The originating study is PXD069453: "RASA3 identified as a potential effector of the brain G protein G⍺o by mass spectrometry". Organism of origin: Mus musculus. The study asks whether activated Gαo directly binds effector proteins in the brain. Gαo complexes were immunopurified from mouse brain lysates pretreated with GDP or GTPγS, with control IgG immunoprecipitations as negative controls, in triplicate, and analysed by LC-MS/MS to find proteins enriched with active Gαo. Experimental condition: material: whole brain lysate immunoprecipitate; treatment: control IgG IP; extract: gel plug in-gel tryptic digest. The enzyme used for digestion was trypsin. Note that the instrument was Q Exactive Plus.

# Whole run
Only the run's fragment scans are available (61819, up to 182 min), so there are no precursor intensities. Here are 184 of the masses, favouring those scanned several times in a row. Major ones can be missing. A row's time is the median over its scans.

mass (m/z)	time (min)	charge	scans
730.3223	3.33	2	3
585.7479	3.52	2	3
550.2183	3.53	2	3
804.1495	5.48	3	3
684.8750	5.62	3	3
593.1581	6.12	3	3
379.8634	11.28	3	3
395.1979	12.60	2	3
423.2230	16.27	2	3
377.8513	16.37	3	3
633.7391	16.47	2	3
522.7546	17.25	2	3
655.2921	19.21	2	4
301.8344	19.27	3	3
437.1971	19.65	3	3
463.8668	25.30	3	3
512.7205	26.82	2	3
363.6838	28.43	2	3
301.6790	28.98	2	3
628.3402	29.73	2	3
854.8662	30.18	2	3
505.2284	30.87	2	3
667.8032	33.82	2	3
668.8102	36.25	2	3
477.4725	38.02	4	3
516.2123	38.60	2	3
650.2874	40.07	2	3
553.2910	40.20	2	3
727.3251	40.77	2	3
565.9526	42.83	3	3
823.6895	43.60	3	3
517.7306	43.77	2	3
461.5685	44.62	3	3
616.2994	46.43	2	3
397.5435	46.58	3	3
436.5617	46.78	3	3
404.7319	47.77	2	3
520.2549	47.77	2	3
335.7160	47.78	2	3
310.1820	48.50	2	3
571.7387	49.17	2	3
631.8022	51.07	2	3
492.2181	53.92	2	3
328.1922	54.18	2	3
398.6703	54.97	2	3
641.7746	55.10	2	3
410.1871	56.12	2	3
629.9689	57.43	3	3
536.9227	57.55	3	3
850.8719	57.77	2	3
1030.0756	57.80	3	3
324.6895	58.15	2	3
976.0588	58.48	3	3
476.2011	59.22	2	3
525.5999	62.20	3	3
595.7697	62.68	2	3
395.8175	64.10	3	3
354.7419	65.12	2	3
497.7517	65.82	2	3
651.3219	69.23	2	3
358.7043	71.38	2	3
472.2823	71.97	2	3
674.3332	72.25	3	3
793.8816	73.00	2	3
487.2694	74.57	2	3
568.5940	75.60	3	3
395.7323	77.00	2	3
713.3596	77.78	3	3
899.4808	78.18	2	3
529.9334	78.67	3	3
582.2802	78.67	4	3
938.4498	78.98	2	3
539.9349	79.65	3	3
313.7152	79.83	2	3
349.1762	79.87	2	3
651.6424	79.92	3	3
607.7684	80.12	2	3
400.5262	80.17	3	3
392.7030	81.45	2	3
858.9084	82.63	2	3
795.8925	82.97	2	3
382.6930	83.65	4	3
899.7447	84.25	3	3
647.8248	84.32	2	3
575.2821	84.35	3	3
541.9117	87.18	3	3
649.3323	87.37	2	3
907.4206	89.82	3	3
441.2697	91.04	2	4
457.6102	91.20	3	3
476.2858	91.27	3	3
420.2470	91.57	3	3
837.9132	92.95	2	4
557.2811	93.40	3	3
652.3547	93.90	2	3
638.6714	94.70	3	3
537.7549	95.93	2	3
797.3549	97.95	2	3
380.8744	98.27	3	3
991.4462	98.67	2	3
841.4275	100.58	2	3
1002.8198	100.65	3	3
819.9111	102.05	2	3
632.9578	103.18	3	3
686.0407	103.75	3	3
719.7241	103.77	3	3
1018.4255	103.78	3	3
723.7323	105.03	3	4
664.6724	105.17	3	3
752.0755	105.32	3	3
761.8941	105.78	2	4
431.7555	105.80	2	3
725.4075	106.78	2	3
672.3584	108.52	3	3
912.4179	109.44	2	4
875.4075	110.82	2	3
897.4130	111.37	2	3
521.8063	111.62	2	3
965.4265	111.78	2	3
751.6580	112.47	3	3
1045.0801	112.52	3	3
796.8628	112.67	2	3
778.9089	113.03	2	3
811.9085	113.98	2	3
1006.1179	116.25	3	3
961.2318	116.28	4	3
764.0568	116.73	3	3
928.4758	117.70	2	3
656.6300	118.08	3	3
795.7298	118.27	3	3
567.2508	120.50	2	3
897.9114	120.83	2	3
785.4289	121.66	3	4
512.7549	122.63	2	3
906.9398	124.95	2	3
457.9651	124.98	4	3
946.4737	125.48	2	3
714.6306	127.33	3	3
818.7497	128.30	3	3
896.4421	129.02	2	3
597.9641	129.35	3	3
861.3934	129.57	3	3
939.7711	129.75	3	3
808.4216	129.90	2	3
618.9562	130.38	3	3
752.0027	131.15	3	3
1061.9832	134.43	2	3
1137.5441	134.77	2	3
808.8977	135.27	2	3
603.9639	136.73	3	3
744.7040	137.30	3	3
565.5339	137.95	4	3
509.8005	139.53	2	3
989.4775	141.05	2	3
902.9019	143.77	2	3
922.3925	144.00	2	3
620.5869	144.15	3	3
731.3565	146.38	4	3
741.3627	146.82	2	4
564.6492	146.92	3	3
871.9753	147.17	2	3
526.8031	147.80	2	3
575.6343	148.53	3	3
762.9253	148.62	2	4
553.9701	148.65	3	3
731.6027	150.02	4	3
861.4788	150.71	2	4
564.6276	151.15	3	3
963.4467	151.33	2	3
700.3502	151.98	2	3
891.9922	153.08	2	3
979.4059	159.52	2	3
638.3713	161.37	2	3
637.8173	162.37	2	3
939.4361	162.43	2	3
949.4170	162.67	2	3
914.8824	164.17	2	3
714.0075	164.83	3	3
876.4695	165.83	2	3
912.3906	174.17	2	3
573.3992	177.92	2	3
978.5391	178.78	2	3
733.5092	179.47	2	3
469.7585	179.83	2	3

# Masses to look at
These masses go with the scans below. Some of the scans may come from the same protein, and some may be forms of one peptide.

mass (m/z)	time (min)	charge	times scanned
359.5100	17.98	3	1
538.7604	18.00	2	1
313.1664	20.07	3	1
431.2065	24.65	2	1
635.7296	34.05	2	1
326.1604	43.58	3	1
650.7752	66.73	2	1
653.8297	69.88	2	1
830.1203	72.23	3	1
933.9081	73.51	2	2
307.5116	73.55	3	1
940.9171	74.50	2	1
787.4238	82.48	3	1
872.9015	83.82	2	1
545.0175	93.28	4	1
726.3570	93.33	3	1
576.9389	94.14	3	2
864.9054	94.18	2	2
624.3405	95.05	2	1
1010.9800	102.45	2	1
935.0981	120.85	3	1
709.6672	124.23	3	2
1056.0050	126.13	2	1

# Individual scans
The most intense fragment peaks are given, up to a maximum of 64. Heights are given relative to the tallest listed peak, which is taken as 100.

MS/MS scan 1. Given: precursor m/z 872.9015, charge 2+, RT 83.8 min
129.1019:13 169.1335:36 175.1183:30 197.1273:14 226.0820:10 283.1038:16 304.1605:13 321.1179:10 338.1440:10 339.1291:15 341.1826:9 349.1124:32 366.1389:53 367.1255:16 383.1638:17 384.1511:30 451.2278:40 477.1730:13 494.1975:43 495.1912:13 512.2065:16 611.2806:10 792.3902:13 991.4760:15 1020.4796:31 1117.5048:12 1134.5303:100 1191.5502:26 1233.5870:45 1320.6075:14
Matched peaks:
* 175.12 = y1
* 304.16 = y2
* 451.23 = y3
* 792.39 = y6
* 1020.48 = y8
* 1134.53 = y9
* 1233.59 = y10
* 226.08 = b2
* 283.10 = b3
* 384.15 = b4
* 512.21 = b5
* 611.28 = b6
* 1117.50 = y9-NH3
* 366.14 = b4-H2O
* 367.13 = b4-NH3
* 494.20 = b5-H2O
* 495.19 = b5-NH3
Best candidate: [Gln->pyro-Glu]-QNGTQVNNNNNIFER
Conf.: 99%

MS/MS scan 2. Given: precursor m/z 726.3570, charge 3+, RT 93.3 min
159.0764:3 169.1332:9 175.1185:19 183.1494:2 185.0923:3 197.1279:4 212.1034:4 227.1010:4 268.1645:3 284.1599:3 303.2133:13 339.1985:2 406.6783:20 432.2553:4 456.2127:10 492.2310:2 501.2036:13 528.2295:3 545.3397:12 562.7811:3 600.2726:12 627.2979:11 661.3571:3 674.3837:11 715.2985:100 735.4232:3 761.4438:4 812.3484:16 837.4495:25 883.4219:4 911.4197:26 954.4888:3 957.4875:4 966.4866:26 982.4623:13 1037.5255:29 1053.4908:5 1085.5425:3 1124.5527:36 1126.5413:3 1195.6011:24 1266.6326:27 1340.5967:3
Matched peaks:
* 175.12 = y1
* 303.21 = y2
* 432.26 = y3
* 545.34 = y4
* 674.38 = y5
* 837.45 = y6
* 966.49 = y7
* 1037.53 = y8
* 1124.55 = y9
* 562.78 = y9(2+)
* 1195.60 = y10
* 1266.63 = y11
* 501.20 = b4
* 600.27 = b5
* 715.30 = b6
* 812.35 = b7
* 406.68 = b7(2+)
* 911.42 = b8
* 456.21 = b8(2+)
* 982.46 = b9
* 1053.49 = b10
* 1340.60 = b13
* 883.42 = a8
* 159.08 = int(AS)
* 169.13 = int(PV-CO)
* 197.13 = int(PV)
* 268.16 = int(PVA)
Best candidate: RNDDVDPVAASAEYELEKR
Conf.: 99%

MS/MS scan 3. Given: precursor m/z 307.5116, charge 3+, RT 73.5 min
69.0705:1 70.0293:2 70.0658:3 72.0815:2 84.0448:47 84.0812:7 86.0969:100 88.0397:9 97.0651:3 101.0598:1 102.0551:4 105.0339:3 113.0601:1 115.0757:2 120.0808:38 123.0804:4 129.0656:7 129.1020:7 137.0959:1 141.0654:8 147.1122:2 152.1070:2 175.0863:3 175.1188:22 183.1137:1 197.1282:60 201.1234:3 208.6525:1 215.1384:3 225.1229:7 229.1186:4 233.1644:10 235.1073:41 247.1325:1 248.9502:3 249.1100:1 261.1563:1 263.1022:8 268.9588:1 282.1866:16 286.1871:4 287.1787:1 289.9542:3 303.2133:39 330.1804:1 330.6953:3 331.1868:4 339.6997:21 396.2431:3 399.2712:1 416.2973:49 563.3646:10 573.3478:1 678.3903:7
Matched peaks:
* 175.12 = y1
* 303.21 = y2
* 416.30 = y3
* 208.65 = y3(2+)
* 563.36 = y4
* 282.19 = y4(2+)
* 678.39 = y5
* 339.70 = y5(2+)
* 396.24 = y6(2+)
* 286.19 = y2-NH3
* 399.27 = y3-NH3
* 330.70 = y5-H2O(2+)
* 331.19 = y5-NH3(2+)
* 225.12 = b2-H2O
* 102.06 = a1
* 215.14 = a2
* 201.12 = int(LD-CO)
* 229.12 = int(LD)
* 235.11 = int(DF-CO)
* 263.10 = int(DF)
* 84.04 = imm E-H2O
* 84.08 = imm K-NH3
* 86.10 = imm L/I
* 88.04 = imm D
* 120.08 = imm F
Best candidate: ELDFIKR
Conf.: 99%

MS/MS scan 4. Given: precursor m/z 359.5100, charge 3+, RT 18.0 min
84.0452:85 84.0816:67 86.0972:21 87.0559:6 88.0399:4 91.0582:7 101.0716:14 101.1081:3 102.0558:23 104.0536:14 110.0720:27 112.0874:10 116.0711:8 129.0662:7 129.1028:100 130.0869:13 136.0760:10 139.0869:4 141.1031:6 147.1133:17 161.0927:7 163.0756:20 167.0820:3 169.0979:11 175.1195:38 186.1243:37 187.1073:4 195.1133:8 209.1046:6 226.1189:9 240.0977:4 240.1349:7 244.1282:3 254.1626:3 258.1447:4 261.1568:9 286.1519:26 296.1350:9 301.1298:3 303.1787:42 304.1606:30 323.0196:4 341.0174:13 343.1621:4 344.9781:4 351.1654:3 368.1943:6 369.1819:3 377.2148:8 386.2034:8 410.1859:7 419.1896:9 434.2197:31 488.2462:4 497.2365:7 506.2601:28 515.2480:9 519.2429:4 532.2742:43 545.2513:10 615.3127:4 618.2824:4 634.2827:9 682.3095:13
Matched peaks:
* 175.12 = y1
* 303.18 = y2
* 434.22 = y3
* 258.14 = b2
* 386.20 = b3
* 515.25 = b4
* 286.15 = y2-NH3
* 545.25 = y4-NH3
* 240.13 = b2-H2O
* 368.19 = b3-H2O
* 369.18 = b3-NH3
* 497.24 = b4-H2O
* 101.11 = a1
* 84.05 = imm E-H2O
* 84.08 = imm K-NH3
* 101.07 = imm Q
* 102.06 = imm E
* 104.05 = imm M
* 112.09 = imm R-NH3
Best candidate: KEQEQMQR
Conf.: 99%

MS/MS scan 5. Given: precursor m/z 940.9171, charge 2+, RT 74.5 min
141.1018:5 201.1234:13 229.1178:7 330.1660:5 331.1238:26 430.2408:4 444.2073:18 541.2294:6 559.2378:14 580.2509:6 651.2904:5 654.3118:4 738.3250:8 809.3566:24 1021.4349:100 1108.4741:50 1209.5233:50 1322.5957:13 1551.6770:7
Matched peaks:
* 580.25 = y5
* 651.29 = y6
* 738.33 = y7
* 809.36 = y8
* 1021.43 = y10
* 1108.47 = y11
* 1209.52 = y12
* 1322.60 = y13
* 1551.68 = y16
* 229.12 = b2
* 330.17 = b3
* 444.21 = b5
* 559.24 = b6
* 541.23 = b6-H2O
* 654.31 = b7-H2O
* 201.12 = a2
* 331.12 = int(TGGD)
Best candidate: DLTGGDLTSPDASASSC[Carbamidomethyl]GR[Methyl]
Conf.: 85%

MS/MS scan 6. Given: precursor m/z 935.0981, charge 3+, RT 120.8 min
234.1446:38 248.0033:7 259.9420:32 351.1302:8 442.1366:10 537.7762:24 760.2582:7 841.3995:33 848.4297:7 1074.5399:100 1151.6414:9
Matched peaks:
* 234.14 = y2
* 1074.54 = y9
* 537.78 = y9(2+)
* 760.26 = b7
* 442.14 = b4-H2O
Best candidate: [Gln->pyro-Glu]-QTSC[Carbamidomethyl]QDGLSQDLNEAVPETERLDSK
Conf.: 60%

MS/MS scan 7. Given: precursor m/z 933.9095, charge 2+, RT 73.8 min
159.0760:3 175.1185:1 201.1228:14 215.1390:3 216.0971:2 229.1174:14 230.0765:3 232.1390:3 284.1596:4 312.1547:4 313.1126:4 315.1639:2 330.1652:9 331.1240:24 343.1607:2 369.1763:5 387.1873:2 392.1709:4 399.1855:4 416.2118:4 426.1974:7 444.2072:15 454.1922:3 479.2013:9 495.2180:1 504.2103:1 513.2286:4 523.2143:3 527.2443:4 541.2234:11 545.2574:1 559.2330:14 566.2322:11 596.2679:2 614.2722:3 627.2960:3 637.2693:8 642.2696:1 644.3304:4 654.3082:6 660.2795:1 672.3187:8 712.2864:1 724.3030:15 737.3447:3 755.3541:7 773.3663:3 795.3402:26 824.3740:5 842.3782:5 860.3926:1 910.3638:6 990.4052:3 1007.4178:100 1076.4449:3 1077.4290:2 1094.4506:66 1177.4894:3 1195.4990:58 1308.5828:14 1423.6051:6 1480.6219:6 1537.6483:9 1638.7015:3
Against scan 5, the neutral mass is about 14.02 Da lighter. Recurring here: scan 5's b2, b3, b5 and b6. Shifted by that mass: scan 5's y5 to 566.23, y6 to 637.27, y7 to 724.30, y8 to 795.34, y10 to 1007.42.
Matched peaks:
* 175.12 = y1
* 232.14 = y2
* 392.17 = y3
* 479.20 = y4
* 566.23 = y5
* 637.27 = y6
* 724.30 = y7
* 795.34 = y8
* 910.36 = y9
* 1007.42 = y10
* 504.21 = y10(2+)
* 1094.45 = y11
* 1195.50 = y12
* 1308.58 = y13
* 1423.61 = y14
* 1480.62 = y15
* 1537.65 = y16
* 1638.70 = y17
* 229.12 = b2
* 330.17 = b3
* 387.19 = b4
* 444.21 = b5
* 559.23 = b6
* 672.32 = b7
* 773.37 = b8
* 860.39 = b9
* 1076.44 = y11-H2O
* 1077.43 = y11-NH3
* 1177.49 = y12-H2O
* 312.15 = b3-H2O
* 369.18 = b4-H2O
* 426.20 = b5-H2O
* 541.22 = b6-H2O
* 654.31 = b7-H2O
* 755.35 = b8-H2O
* 842.38 = b9-H2O
* 201.12 = a2
* 416.21 = a5
* 159.08 = int(TG)
* 215.14 = int(LT)
* 216.10 = int(TGG)
* 230.08 = int(GGD)
* 331.12 = int(TGGD)
* 343.16 = int(GGDL)
Best candidate: DLTGGDLTSPDASASSC[Carbamidomethyl]GR
Conf.: 99%

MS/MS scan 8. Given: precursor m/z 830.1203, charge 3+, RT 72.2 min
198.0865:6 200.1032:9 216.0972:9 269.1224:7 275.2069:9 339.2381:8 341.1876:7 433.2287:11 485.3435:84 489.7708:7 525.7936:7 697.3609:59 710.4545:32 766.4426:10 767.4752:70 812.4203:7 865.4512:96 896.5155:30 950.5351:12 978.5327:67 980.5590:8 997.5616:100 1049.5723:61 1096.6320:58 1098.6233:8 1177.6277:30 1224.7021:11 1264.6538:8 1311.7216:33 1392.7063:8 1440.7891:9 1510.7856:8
Matched peaks:
* 275.21 = y2
* 485.34 = y4
* 710.45 = y7
* 767.48 = y8
* 896.52 = y9
* 997.56 = y10
* 1096.63 = y11
* 1224.70 = y12
* 1311.72 = y13
* 697.36 = b7
* 865.45 = b9
* 433.23 = b9(2+)
* 978.53 = b10
* 489.77 = b10(2+)
* 1049.57 = b11
* 1177.63 = b12
* 1264.65 = b13
* 1392.71 = b14
* 950.54 = a10
* 198.09 = int(QS-H2O)
* 200.10 = int(AQ)
* 216.10 = int(QS)
* 339.24 = int(PIK)
Best candidate: SPRPTSAPAIAQSQVTEGPGAPIKK
Conf.: 99%

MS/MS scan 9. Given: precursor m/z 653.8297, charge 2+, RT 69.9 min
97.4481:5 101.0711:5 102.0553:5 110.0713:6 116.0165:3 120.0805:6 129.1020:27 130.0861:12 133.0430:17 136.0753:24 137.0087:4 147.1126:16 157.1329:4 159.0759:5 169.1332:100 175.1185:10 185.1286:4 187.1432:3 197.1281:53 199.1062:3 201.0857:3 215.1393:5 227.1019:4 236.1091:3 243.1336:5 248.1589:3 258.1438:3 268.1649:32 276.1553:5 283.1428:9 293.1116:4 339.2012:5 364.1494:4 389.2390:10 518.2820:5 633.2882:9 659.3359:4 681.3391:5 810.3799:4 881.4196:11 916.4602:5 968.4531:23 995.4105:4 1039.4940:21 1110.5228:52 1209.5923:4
Matched peaks:
* 147.11 = y1
* 276.16 = y2
* 389.24 = y3
* 518.28 = y4
* 681.34 = y5
* 810.38 = y6
* 881.42 = y7
* 968.45 = y8
* 1039.49 = y9
* 1110.52 = y10
* 1209.59 = y11
* 197.13 = b2
* 268.16 = b3
* 339.20 = b4
* 129.10 = y1-H2O
* 130.09 = y1-NH3
* 258.14 = y2-H2O
* 169.13 = a2
* 159.08 = int(AS)
* 201.09 = int(AE)
* 215.14 = int(EL-CO)
* 243.13 = int(EL)
* 293.11 = int(EY)
* 364.15 = int(AEY)
* 102.06 = imm E
* 136.08 = imm Y
Best candidate: PVAASAEYELEK
Conf.: 99%

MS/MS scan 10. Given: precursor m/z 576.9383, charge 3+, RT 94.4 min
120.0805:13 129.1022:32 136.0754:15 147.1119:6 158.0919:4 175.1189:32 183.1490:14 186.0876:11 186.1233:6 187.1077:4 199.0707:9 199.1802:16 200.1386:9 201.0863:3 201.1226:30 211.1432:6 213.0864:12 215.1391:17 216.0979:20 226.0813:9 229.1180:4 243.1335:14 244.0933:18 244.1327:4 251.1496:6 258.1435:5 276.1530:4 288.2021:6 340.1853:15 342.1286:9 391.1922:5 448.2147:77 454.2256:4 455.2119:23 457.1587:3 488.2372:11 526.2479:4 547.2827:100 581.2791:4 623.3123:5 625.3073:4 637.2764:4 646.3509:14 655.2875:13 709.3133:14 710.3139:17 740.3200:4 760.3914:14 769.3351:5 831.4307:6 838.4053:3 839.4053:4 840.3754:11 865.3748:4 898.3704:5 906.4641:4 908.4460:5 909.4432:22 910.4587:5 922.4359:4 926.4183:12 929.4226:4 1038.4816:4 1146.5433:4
Matched peaks:
* 175.12 = y1
* 391.19 = y3
* 448.21 = y4
* 547.28 = y5
* 646.35 = y6
* 760.39 = y7
* 831.43 = y8
* 1146.54 = y11
* 244.09 = b2
* 454.23 = b4
* 769.34 = b7
* 898.37 = b8
* 158.09 = y1-NH3
* 226.08 = b2-H2O
* 216.10 = a2
* 183.15 = int(PL-CO)
* 186.09 = int(AN)
* 201.09 = int(AE)
* 211.14 = int(PL)
* 215.14 = int(LE-CO)
* 243.13 = int(LE)
* 340.19 = int(EPL)
* 455.21 = int(PLED)
* 526.25 = int(PLEDA)
* 655.29 = int(PLEDAE)
Best candidate: NEPLEDAEANVVGSER
Conf.: 99%

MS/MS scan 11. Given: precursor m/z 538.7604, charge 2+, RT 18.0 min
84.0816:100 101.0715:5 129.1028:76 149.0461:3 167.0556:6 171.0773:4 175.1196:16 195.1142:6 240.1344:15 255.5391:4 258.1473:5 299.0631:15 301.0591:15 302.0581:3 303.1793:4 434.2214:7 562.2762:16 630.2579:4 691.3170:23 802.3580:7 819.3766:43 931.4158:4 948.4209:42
Same neutral mass as scan 4, in a different charge state and at about the same time. The peaks in common include that scan's b2, y1, y2 and y3.
Matched peaks:
* 175.12 = y1
* 303.18 = y2
* 434.22 = y3
* 562.28 = y4
* 691.32 = y5
* 819.38 = y6
* 948.42 = y7
* 258.15 = b2
* 802.36 = y6-NH3
* 240.13 = b2-H2O
* 84.08 = imm K-NH3
* 101.07 = imm Q
Best candidate: KEQEQMQR
Conf.: 99%

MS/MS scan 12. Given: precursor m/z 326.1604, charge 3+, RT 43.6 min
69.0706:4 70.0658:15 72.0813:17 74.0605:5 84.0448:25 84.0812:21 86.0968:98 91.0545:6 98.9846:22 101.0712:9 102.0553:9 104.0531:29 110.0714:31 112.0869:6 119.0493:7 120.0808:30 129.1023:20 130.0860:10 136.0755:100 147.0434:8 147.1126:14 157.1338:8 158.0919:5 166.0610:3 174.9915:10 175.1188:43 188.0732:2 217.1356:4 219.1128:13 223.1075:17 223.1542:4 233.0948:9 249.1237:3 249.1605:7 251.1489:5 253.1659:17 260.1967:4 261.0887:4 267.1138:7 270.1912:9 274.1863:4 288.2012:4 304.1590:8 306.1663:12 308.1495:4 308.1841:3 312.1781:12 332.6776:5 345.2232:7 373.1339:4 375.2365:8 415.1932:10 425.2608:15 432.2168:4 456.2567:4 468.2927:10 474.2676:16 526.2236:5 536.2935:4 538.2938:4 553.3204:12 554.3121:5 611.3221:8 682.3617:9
Matched peaks:
* 175.12 = y1
* 312.18 = y2
* 425.26 = y3
* 553.32 = y4
* 682.36 = y5
* 158.09 = y1-NH3
* 536.29 = y4-NH3
* 332.68 = y5-H2O(2+)
* 267.11 = a2
* 223.15 = int(LH-CO)
* 233.09 = int(ME-CO)
* 251.15 = int(LH)
* 261.09 = int(ME)
* 84.04 = imm E-H2O
* 86.10 = imm L/I
* 101.07 = imm Q
* 102.06 = imm E
* 104.05 = imm M
* 110.07 = imm H
* 112.09 = imm R-NH3
* 136.08 = imm Y
Best candidate: YMEQLHR
Conf.: 98%

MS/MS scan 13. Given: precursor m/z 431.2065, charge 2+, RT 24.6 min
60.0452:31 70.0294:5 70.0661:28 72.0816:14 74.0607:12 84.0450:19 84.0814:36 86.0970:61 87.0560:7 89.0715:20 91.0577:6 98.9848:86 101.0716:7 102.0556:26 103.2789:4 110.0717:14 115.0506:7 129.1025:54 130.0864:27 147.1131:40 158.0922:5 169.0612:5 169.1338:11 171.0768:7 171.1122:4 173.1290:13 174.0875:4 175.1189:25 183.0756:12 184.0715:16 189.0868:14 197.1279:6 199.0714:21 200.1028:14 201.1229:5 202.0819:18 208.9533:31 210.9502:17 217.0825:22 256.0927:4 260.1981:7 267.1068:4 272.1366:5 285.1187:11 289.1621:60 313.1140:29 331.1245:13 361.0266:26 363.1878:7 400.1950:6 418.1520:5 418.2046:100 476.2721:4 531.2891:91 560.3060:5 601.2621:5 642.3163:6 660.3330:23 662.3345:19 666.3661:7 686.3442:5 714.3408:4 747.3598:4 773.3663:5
Matched peaks:
* 175.12 = y1
* 289.16 = y3
* 418.20 = y4
* 531.29 = y5
* 660.33 = y6
* 747.36 = y7
* 115.05 = b2
* 202.08 = b3
* 331.12 = b4
* 158.09 = y1-NH3
* 272.14 = y3-NH3
* 400.20 = y4-H2O
* 642.32 = y6-H2O
* 184.07 = b3-H2O
* 313.11 = b4-H2O
* 87.06 = a2
* 174.09 = a3
* 60.05 = imm S
* 84.05 = imm E-H2O
* 86.10 = imm L/I
* 102.06 = imm E
Best candidate: GGSEIEGGR
Conf.: 99%

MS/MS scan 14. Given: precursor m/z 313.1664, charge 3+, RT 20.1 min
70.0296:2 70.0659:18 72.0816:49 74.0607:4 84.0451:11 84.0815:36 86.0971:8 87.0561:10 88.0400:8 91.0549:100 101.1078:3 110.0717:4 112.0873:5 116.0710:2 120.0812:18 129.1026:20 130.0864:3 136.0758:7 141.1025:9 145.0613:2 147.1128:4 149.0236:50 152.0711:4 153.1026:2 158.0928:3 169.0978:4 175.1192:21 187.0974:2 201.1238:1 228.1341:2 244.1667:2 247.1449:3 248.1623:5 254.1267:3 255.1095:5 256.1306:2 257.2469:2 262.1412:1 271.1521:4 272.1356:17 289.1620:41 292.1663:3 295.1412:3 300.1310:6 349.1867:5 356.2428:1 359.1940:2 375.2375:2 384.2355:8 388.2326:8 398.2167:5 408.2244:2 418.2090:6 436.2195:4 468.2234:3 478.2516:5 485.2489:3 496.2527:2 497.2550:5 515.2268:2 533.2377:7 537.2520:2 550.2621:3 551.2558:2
Matched peaks:
* 175.12 = y1
* 289.16 = y2
* 388.23 = y3
* 292.17 = b2
* 349.19 = b3
* 436.22 = b4
* 550.26 = b5
* 158.09 = y1-NH3
* 271.15 = y2-H2O
* 272.14 = y2-NH3
* 485.25 = y4-NH3
* 418.21 = b4-H2O
* 533.24 = b5-NH3
* 101.11 = a1
* 408.22 = a4
* 72.08 = imm V
* 84.08 = imm K-NH3
* 87.06 = imm N
* 112.09 = imm R-NH3
* 136.08 = imm Y
Best candidate: KYGSNVNR
Conf.: 99%

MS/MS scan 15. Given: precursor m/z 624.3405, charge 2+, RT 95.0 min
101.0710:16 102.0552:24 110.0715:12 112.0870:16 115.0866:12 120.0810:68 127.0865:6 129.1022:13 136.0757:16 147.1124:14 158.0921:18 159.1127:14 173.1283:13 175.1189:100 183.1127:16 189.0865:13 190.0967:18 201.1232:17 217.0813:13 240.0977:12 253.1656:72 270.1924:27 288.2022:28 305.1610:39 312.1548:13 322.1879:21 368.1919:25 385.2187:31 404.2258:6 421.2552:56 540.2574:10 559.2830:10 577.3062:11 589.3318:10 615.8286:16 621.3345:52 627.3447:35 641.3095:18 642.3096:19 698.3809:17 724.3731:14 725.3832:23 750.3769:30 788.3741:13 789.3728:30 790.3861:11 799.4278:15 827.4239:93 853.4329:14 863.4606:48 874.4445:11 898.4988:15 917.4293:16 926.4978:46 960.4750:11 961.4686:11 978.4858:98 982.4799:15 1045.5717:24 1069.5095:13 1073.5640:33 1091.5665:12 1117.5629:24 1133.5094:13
Matched peaks:
* 175.12 = y1
* 322.19 = y2
* 421.26 = y3
* 621.33 = y5
* 750.38 = y6
* 863.46 = y7
* 978.49 = y8
* 270.19 = b2
* 385.22 = b3
* 627.34 = b5
* 698.38 = b6
* 827.42 = b7
* 926.50 = b8
* 1073.56 = b9
* 158.09 = y1-NH3
* 305.16 = y2-NH3
* 404.23 = y3-NH3
* 960.48 = y8-H2O
* 961.47 = y8-NH3
* 1117.56 = y9-NH3
* 559.28 = y9-NH3(2+)
* 253.17 = b2-NH3
* 368.19 = b3-NH3
* 799.43 = a7
* 898.50 = a8
* 1045.57 = a9
* 615.83 = prec-NH3(2+)
* 102.06 = imm E
* 112.09 = imm R-NH3
* 120.08 = imm F
Best candidate: IRDLEAEVFR
Conf.: 99%

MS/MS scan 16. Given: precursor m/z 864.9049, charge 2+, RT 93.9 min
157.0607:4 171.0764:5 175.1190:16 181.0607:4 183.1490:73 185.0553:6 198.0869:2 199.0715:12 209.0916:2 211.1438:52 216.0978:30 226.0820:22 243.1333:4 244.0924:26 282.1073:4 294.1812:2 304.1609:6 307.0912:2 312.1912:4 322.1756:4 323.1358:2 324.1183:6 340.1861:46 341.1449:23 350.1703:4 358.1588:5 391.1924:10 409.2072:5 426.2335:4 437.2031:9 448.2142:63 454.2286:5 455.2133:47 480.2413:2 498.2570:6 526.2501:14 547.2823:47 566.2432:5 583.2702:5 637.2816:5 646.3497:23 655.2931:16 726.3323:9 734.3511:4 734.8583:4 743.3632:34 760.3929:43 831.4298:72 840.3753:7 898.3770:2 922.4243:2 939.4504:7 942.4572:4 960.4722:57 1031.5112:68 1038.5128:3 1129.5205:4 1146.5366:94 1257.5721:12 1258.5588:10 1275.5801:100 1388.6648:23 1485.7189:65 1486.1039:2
Same neutral mass as scan 10, in a different charge state. Shared peaks include that scan's y1, y3, y4, y5, y6, y7, y8 and y11.
Matched peaks:
* 175.12 = y1
* 304.16 = y2
* 391.19 = y3
* 448.21 = y4
* 547.28 = y5
* 646.35 = y6
* 760.39 = y7
* 831.43 = y8
* 960.47 = y9
* 1031.51 = y10
* 1146.54 = y11
* 1275.58 = y12
* 1388.66 = y13
* 1485.72 = y14
* 743.36 = y14(2+)
* 244.09 = b2
* 341.14 = b3
* 454.23 = b4
* 583.27 = b5
* 898.38 = b8
* 942.46 = y9-H2O
* 1257.57 = y12-H2O
* 1258.56 = y12-NH3
* 734.35 = y14-H2O(2+)
* 226.08 = b2-H2O
* 323.14 = b3-H2O
* 324.12 = b3-NH3
* 437.20 = b4-NH3
* 566.24 = b5-NH3
* 216.10 = a2
* 426.23 = a4
* 183.15 = int(PL-CO)
* 211.14 = int(PL)
* 243.13 = int(LE)
* 322.18 = int(EPL-H2O)
* 340.19 = int(EPL)
* 358.16 = int(LED)
* 455.21 = int(PLED)
* 526.25 = int(PLEDA)
* 655.29 = int(PLEDAE)
* 734.86 = y14-H2O(2+) M+1
Best candidate: NEPLEDAEANVVGSER
Conf.: 99%

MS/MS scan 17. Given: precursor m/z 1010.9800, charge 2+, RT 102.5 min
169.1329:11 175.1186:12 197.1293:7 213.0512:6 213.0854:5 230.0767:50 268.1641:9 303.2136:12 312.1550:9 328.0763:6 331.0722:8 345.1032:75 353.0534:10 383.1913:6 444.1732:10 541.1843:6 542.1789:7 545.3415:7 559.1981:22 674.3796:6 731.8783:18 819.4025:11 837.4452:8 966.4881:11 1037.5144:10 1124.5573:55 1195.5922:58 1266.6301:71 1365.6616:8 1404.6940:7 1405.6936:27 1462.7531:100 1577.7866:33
Relative to scan 2, the neutral mass is about 156.10 Da lighter. The peaks in common include scan 2's y2, y4, y5, y6, y7, y9, y10 and y11. Moved by the same mass: that scan's b4 to 345.10 (b3 here), b5 to 444.17 (b4 here), b6 to 559.20 (b5 here).
Matched peaks:
* 175.12 = y1
* 303.21 = y2
* 545.34 = y4
* 674.38 = y5
* 837.45 = y6
* 966.49 = y7
* 1124.56 = y9
* 1195.59 = y10
* 1266.63 = y11
* 1462.75 = y13
* 731.88 = y13(2+)
* 1577.79 = y14
* 230.08 = b2
* 345.10 = b3
* 444.17 = b4
* 559.20 = b5
* 213.05 = b2-NH3
* 328.08 = b3-NH3
* 541.18 = b5-H2O
* 169.13 = int(PV-CO)
* 197.13 = int(PV)
* 213.09 = int(DP)
* 268.16 = int(PVA)
* 312.16 = int(VDP)
* 383.19 = int(DPVA)
Best candidate: NDDVDPVAASAEYELEKR
Conf.: 99%

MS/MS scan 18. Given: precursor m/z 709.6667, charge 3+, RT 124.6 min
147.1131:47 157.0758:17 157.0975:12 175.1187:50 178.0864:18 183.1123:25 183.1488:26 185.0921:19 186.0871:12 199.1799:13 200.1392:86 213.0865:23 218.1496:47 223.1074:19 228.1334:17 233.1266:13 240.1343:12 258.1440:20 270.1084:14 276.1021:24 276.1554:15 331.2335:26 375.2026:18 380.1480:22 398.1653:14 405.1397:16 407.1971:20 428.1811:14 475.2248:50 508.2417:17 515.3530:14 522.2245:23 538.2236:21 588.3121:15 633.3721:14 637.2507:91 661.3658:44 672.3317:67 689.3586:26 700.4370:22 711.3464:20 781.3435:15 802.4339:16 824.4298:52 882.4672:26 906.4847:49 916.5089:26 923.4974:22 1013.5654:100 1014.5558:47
Matched peaks:
* 147.11 = y1
* 218.15 = y2
* 331.23 = y3
* 515.35 = y5
* 700.44 = y7
* 916.51 = y9
* 1013.57 = y10
* 228.13 = b2
* 375.20 = b3
* 781.34 = b6
* 200.14 = a2
Best candidate: NLFMQM[Oxidation]GM[Oxidation]EPSENAAIIAK
Conf.: 45%
Alternatives: NLFM[Oxidation]QMGM[Oxidation]EPSENAAIIAK (prob. 35%); NLFM[Oxidation]QM[Oxidation]GMEPSENAAIIAK (prob. 15%)

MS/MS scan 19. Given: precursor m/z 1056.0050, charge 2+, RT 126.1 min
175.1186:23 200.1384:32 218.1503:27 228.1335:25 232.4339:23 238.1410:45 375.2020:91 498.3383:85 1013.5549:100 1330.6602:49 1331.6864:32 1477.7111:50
Matched peaks:
* 218.15 = y2
* 1013.55 = y10
* 1330.66 = y13
* 1477.71 = y14
* 228.13 = b2
* 375.20 = b3
* 498.34 = y5-NH3
* 200.14 = a2
Best candidate: NLFMQM[Oxidation]GMEPSENAAIIAK
Conf.: 80%
Alternatives: NLFM[Oxidation]QMGMEPSENAAIIAK (prob. 5%)

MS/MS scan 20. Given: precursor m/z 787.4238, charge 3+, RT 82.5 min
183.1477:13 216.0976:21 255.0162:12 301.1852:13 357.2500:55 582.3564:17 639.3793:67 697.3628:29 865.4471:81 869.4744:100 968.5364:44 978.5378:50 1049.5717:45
Relative to scan 8, this peptide measures about 128.09 Da lighter. Recurring here: that scan's b7, b9, b10 and b11. Moved by the same mass: that scan's y4 to 357.25 (y3 here), y7 to 582.36 (y6 here), y8 to 639.38 (y7 here), y10 to 869.47 (y9 here), y11 to 968.54 (y10 here).
Matched peaks:
* 357.25 = y3
* 582.36 = y6
* 639.38 = y7
* 869.47 = y9
* 968.54 = y10
* 697.36 = b7
* 865.45 = b9
* 978.54 = b10
* 1049.57 = b11
* 216.10 = int(QS)
Best candidate: SPRPTSAPAIAQSQVTEGPGAPIK
Conf.: 90%

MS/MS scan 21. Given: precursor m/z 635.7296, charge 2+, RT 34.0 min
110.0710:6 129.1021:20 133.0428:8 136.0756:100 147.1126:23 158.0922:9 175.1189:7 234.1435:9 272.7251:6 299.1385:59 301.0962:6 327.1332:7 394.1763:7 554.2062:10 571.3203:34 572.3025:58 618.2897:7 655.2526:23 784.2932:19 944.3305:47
Matched peaks:
* 147.11 = y1
* 234.14 = y2
* 394.18 = y3
* 554.21 = y4
* 655.25 = y5
* 784.29 = y6
* 944.33 = y7
* 327.13 = b2
* 129.10 = y1-H2O
* 299.14 = a2
* 133.04 = imm C(cam)
* 136.08 = imm Y
Best candidate: YYC[Carbamidomethyl]ETC[Carbamidomethyl]C[Carbamidomethyl]SK
Conf.: 99%

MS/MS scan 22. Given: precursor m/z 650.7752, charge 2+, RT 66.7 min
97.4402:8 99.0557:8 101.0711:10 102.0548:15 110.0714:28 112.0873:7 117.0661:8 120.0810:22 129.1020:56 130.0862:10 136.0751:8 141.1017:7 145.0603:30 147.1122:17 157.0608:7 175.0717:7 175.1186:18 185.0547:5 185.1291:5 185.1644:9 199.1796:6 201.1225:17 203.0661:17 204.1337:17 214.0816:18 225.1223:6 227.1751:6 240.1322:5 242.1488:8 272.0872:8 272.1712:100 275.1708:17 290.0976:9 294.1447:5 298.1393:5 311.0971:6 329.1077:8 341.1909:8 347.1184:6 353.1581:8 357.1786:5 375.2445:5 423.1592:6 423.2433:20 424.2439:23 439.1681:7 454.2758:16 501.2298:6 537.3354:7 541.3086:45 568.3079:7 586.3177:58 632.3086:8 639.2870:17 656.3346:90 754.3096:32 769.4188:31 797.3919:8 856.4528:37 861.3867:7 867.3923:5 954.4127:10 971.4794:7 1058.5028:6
Matched peaks:
* 175.12 = y1
* 272.17 = y2
* 439.17 = y3
* 639.29 = y5
* 754.31 = y6
* 867.39 = y7
* 145.06 = b2
* 347.12 = b4
* 341.19 = y3-H3PO4
* 454.28 = y4-H3PO4
* 541.31 = y5-H3PO4
* 656.33 = y6-H3PO4
* 769.42 = y7-H3PO4
* 856.45 = y8-H3PO4
* 971.48 = y9-H3PO4
* 1058.50 = y10-H3PO4
* 214.08 = b3-H2O
* 329.11 = b4-H2O
* 117.07 = a2
* 157.06 = int(SS-H2O)
* 175.07 = int(SS)
* 185.05 = int(SD-H2O)
* 201.12 = int(SL)
* 203.07 = int(SD)
* 272.09 = int(SSD-H2O)
* 290.10 = int(SSD)
* 112.09 = imm R-NH3
Best candidate: GSSDSLDSLS[Phospho]PR
Conf.: 99%

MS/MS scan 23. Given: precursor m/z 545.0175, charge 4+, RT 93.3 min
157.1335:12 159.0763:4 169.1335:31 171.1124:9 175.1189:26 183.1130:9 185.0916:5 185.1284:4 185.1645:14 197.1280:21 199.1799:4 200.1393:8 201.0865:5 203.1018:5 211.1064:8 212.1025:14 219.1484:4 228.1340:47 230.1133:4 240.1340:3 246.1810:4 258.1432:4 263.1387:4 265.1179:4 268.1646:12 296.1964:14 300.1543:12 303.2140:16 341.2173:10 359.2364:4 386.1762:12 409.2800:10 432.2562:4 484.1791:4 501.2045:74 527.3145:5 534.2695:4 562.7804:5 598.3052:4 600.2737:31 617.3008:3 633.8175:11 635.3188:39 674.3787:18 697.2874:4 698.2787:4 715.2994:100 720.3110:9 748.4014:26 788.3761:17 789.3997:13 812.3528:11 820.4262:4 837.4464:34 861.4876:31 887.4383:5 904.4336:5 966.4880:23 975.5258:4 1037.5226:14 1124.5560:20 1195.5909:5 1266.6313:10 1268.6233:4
Same neutral mass as scan 2, at another charge and at about the same time. Recurring here: scan 2's y5, y6, y7, y8, y9, y9(2+), y10 and y11.
Matched peaks:
* 175.12 = y1
* 303.21 = y2
* 432.26 = y3
* 674.38 = y5
* 837.45 = y6
* 966.49 = y7
* 1037.52 = y8
* 1124.56 = y9
* 562.78 = y9(2+)
* 1195.59 = y10
* 598.31 = y10(2+)
* 1266.63 = y11
* 633.82 = y11(2+)
* 789.40 = y14(2+)
* 386.18 = b3
* 501.20 = b4
* 600.27 = b5
* 715.30 = b6
* 812.35 = b7
* 820.43 = y6-NH3
* 887.44 = y16-H2O(2+)
* 484.18 = b4-NH3
* 697.29 = b6-H2O
* 698.28 = b6-NH3
* 159.08 = int(AS)
* 169.13 = int(PV-CO)
* 171.11 = int(VA)
* 197.13 = int(PV)
* 201.09 = int(AE)
* 212.10 = int(AAS-H2O)
* 230.11 = int(AAS)
* 240.13 = int(EK-H2O)
* 258.14 = int(EK)
* 268.16 = int(PVA)
Best candidate: RNDDVDPVAASAEYELEKR
Conf.: 99%

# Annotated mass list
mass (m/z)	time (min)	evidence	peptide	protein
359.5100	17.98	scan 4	KEQEQMQR	Ppp1r9a
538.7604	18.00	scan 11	KEQEQMQR	Ppp1r9a
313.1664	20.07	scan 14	KYGSNVNR	Ppp1r9a
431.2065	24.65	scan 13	GGSEIEGGR	Clasp1
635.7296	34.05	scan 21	YYC[Carbamidomethyl]ETC[Carbamidomethyl]C[Carbamidomethyl]SK	Usp46
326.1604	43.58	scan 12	YMEQLHR	Usp46
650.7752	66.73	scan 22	GSSDSLDSLS[Phospho]PR	Ppp1r9a
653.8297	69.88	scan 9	PVAASAEYELEK	Ppp1r9a
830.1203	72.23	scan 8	SPRPTSAPAIAQSQVTEGPGAPIKK	Epb41
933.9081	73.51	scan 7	DLTGGDLTSPDASASSC[Carbamidomethyl]GR	Ppp1r9a
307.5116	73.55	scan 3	ELDFIKR	Ppp1r9a
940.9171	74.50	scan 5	DLTGGDLTSPDASASSC[Carbamidomethyl]GR[Methyl]	Ppp1r9a
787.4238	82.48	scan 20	SPRPTSAPAIAQSQVTEGPGAPIK	Epb41
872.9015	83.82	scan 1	[Gln->pyro-Glu]-QNGTQVNNNNNIFER	Ppp1r9a
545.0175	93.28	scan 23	RNDDVDPVAASAEYELEKR	Ppp1r9a
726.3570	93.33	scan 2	RNDDVDPVAASAEYELEKR	Ppp1r9a
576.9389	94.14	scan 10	NEPLEDAEANVVGSER	Ppp1r9a
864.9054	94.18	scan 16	NEPLEDAEANVVGSER	Ppp1r9a
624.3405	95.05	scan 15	IRDLEAEVFR	Ppp1r9a
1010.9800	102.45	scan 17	NDDVDPVAASAEYELEKR	Ppp1r9a
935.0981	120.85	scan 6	[Gln->pyro-Glu]-QTSC[Carbamidomethyl]QDGLSQDLNEAVPETERLDSK (uncertain)	Ppp1r9a, if the peptide is right
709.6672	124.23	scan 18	NLFMQM[Oxidation]GM[Oxidation]EPSENAAIIAK (site uncertain)	Ppp1r9a
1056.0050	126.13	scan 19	NLFMQM[Oxidation]GMEPSENAAIIAK (site uncertain)	Ppp1r9a

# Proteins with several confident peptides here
- Scans 1, 2, 3, 4, 5, 7, 9, 10, 11, 14, 15, 16, 17, 18, 19, 22 and 23: 12 peptides of Neurabin-1 (Ppp1r9a, H3BJD6). These scans cover residues 58-65, 68-86, 183-194, 342-357, 364-382, 479-497, 779-785, 811-820, 824-838 and 1270-1277 of its 1292 residues. Scan 6 may belong here too.
- Scans 8 and 20: 2 peptides of Protein 4.1 (Epb41, P48193). These scans cover residues 556-580 of its 858 residues.
- Scans 12 and 21: 2 peptides of Ubiquitin carboxyl-terminal hydrolase 46 (Usp46, P62069). These scans cover residues 227-235 and 260-266 of its 366 residues.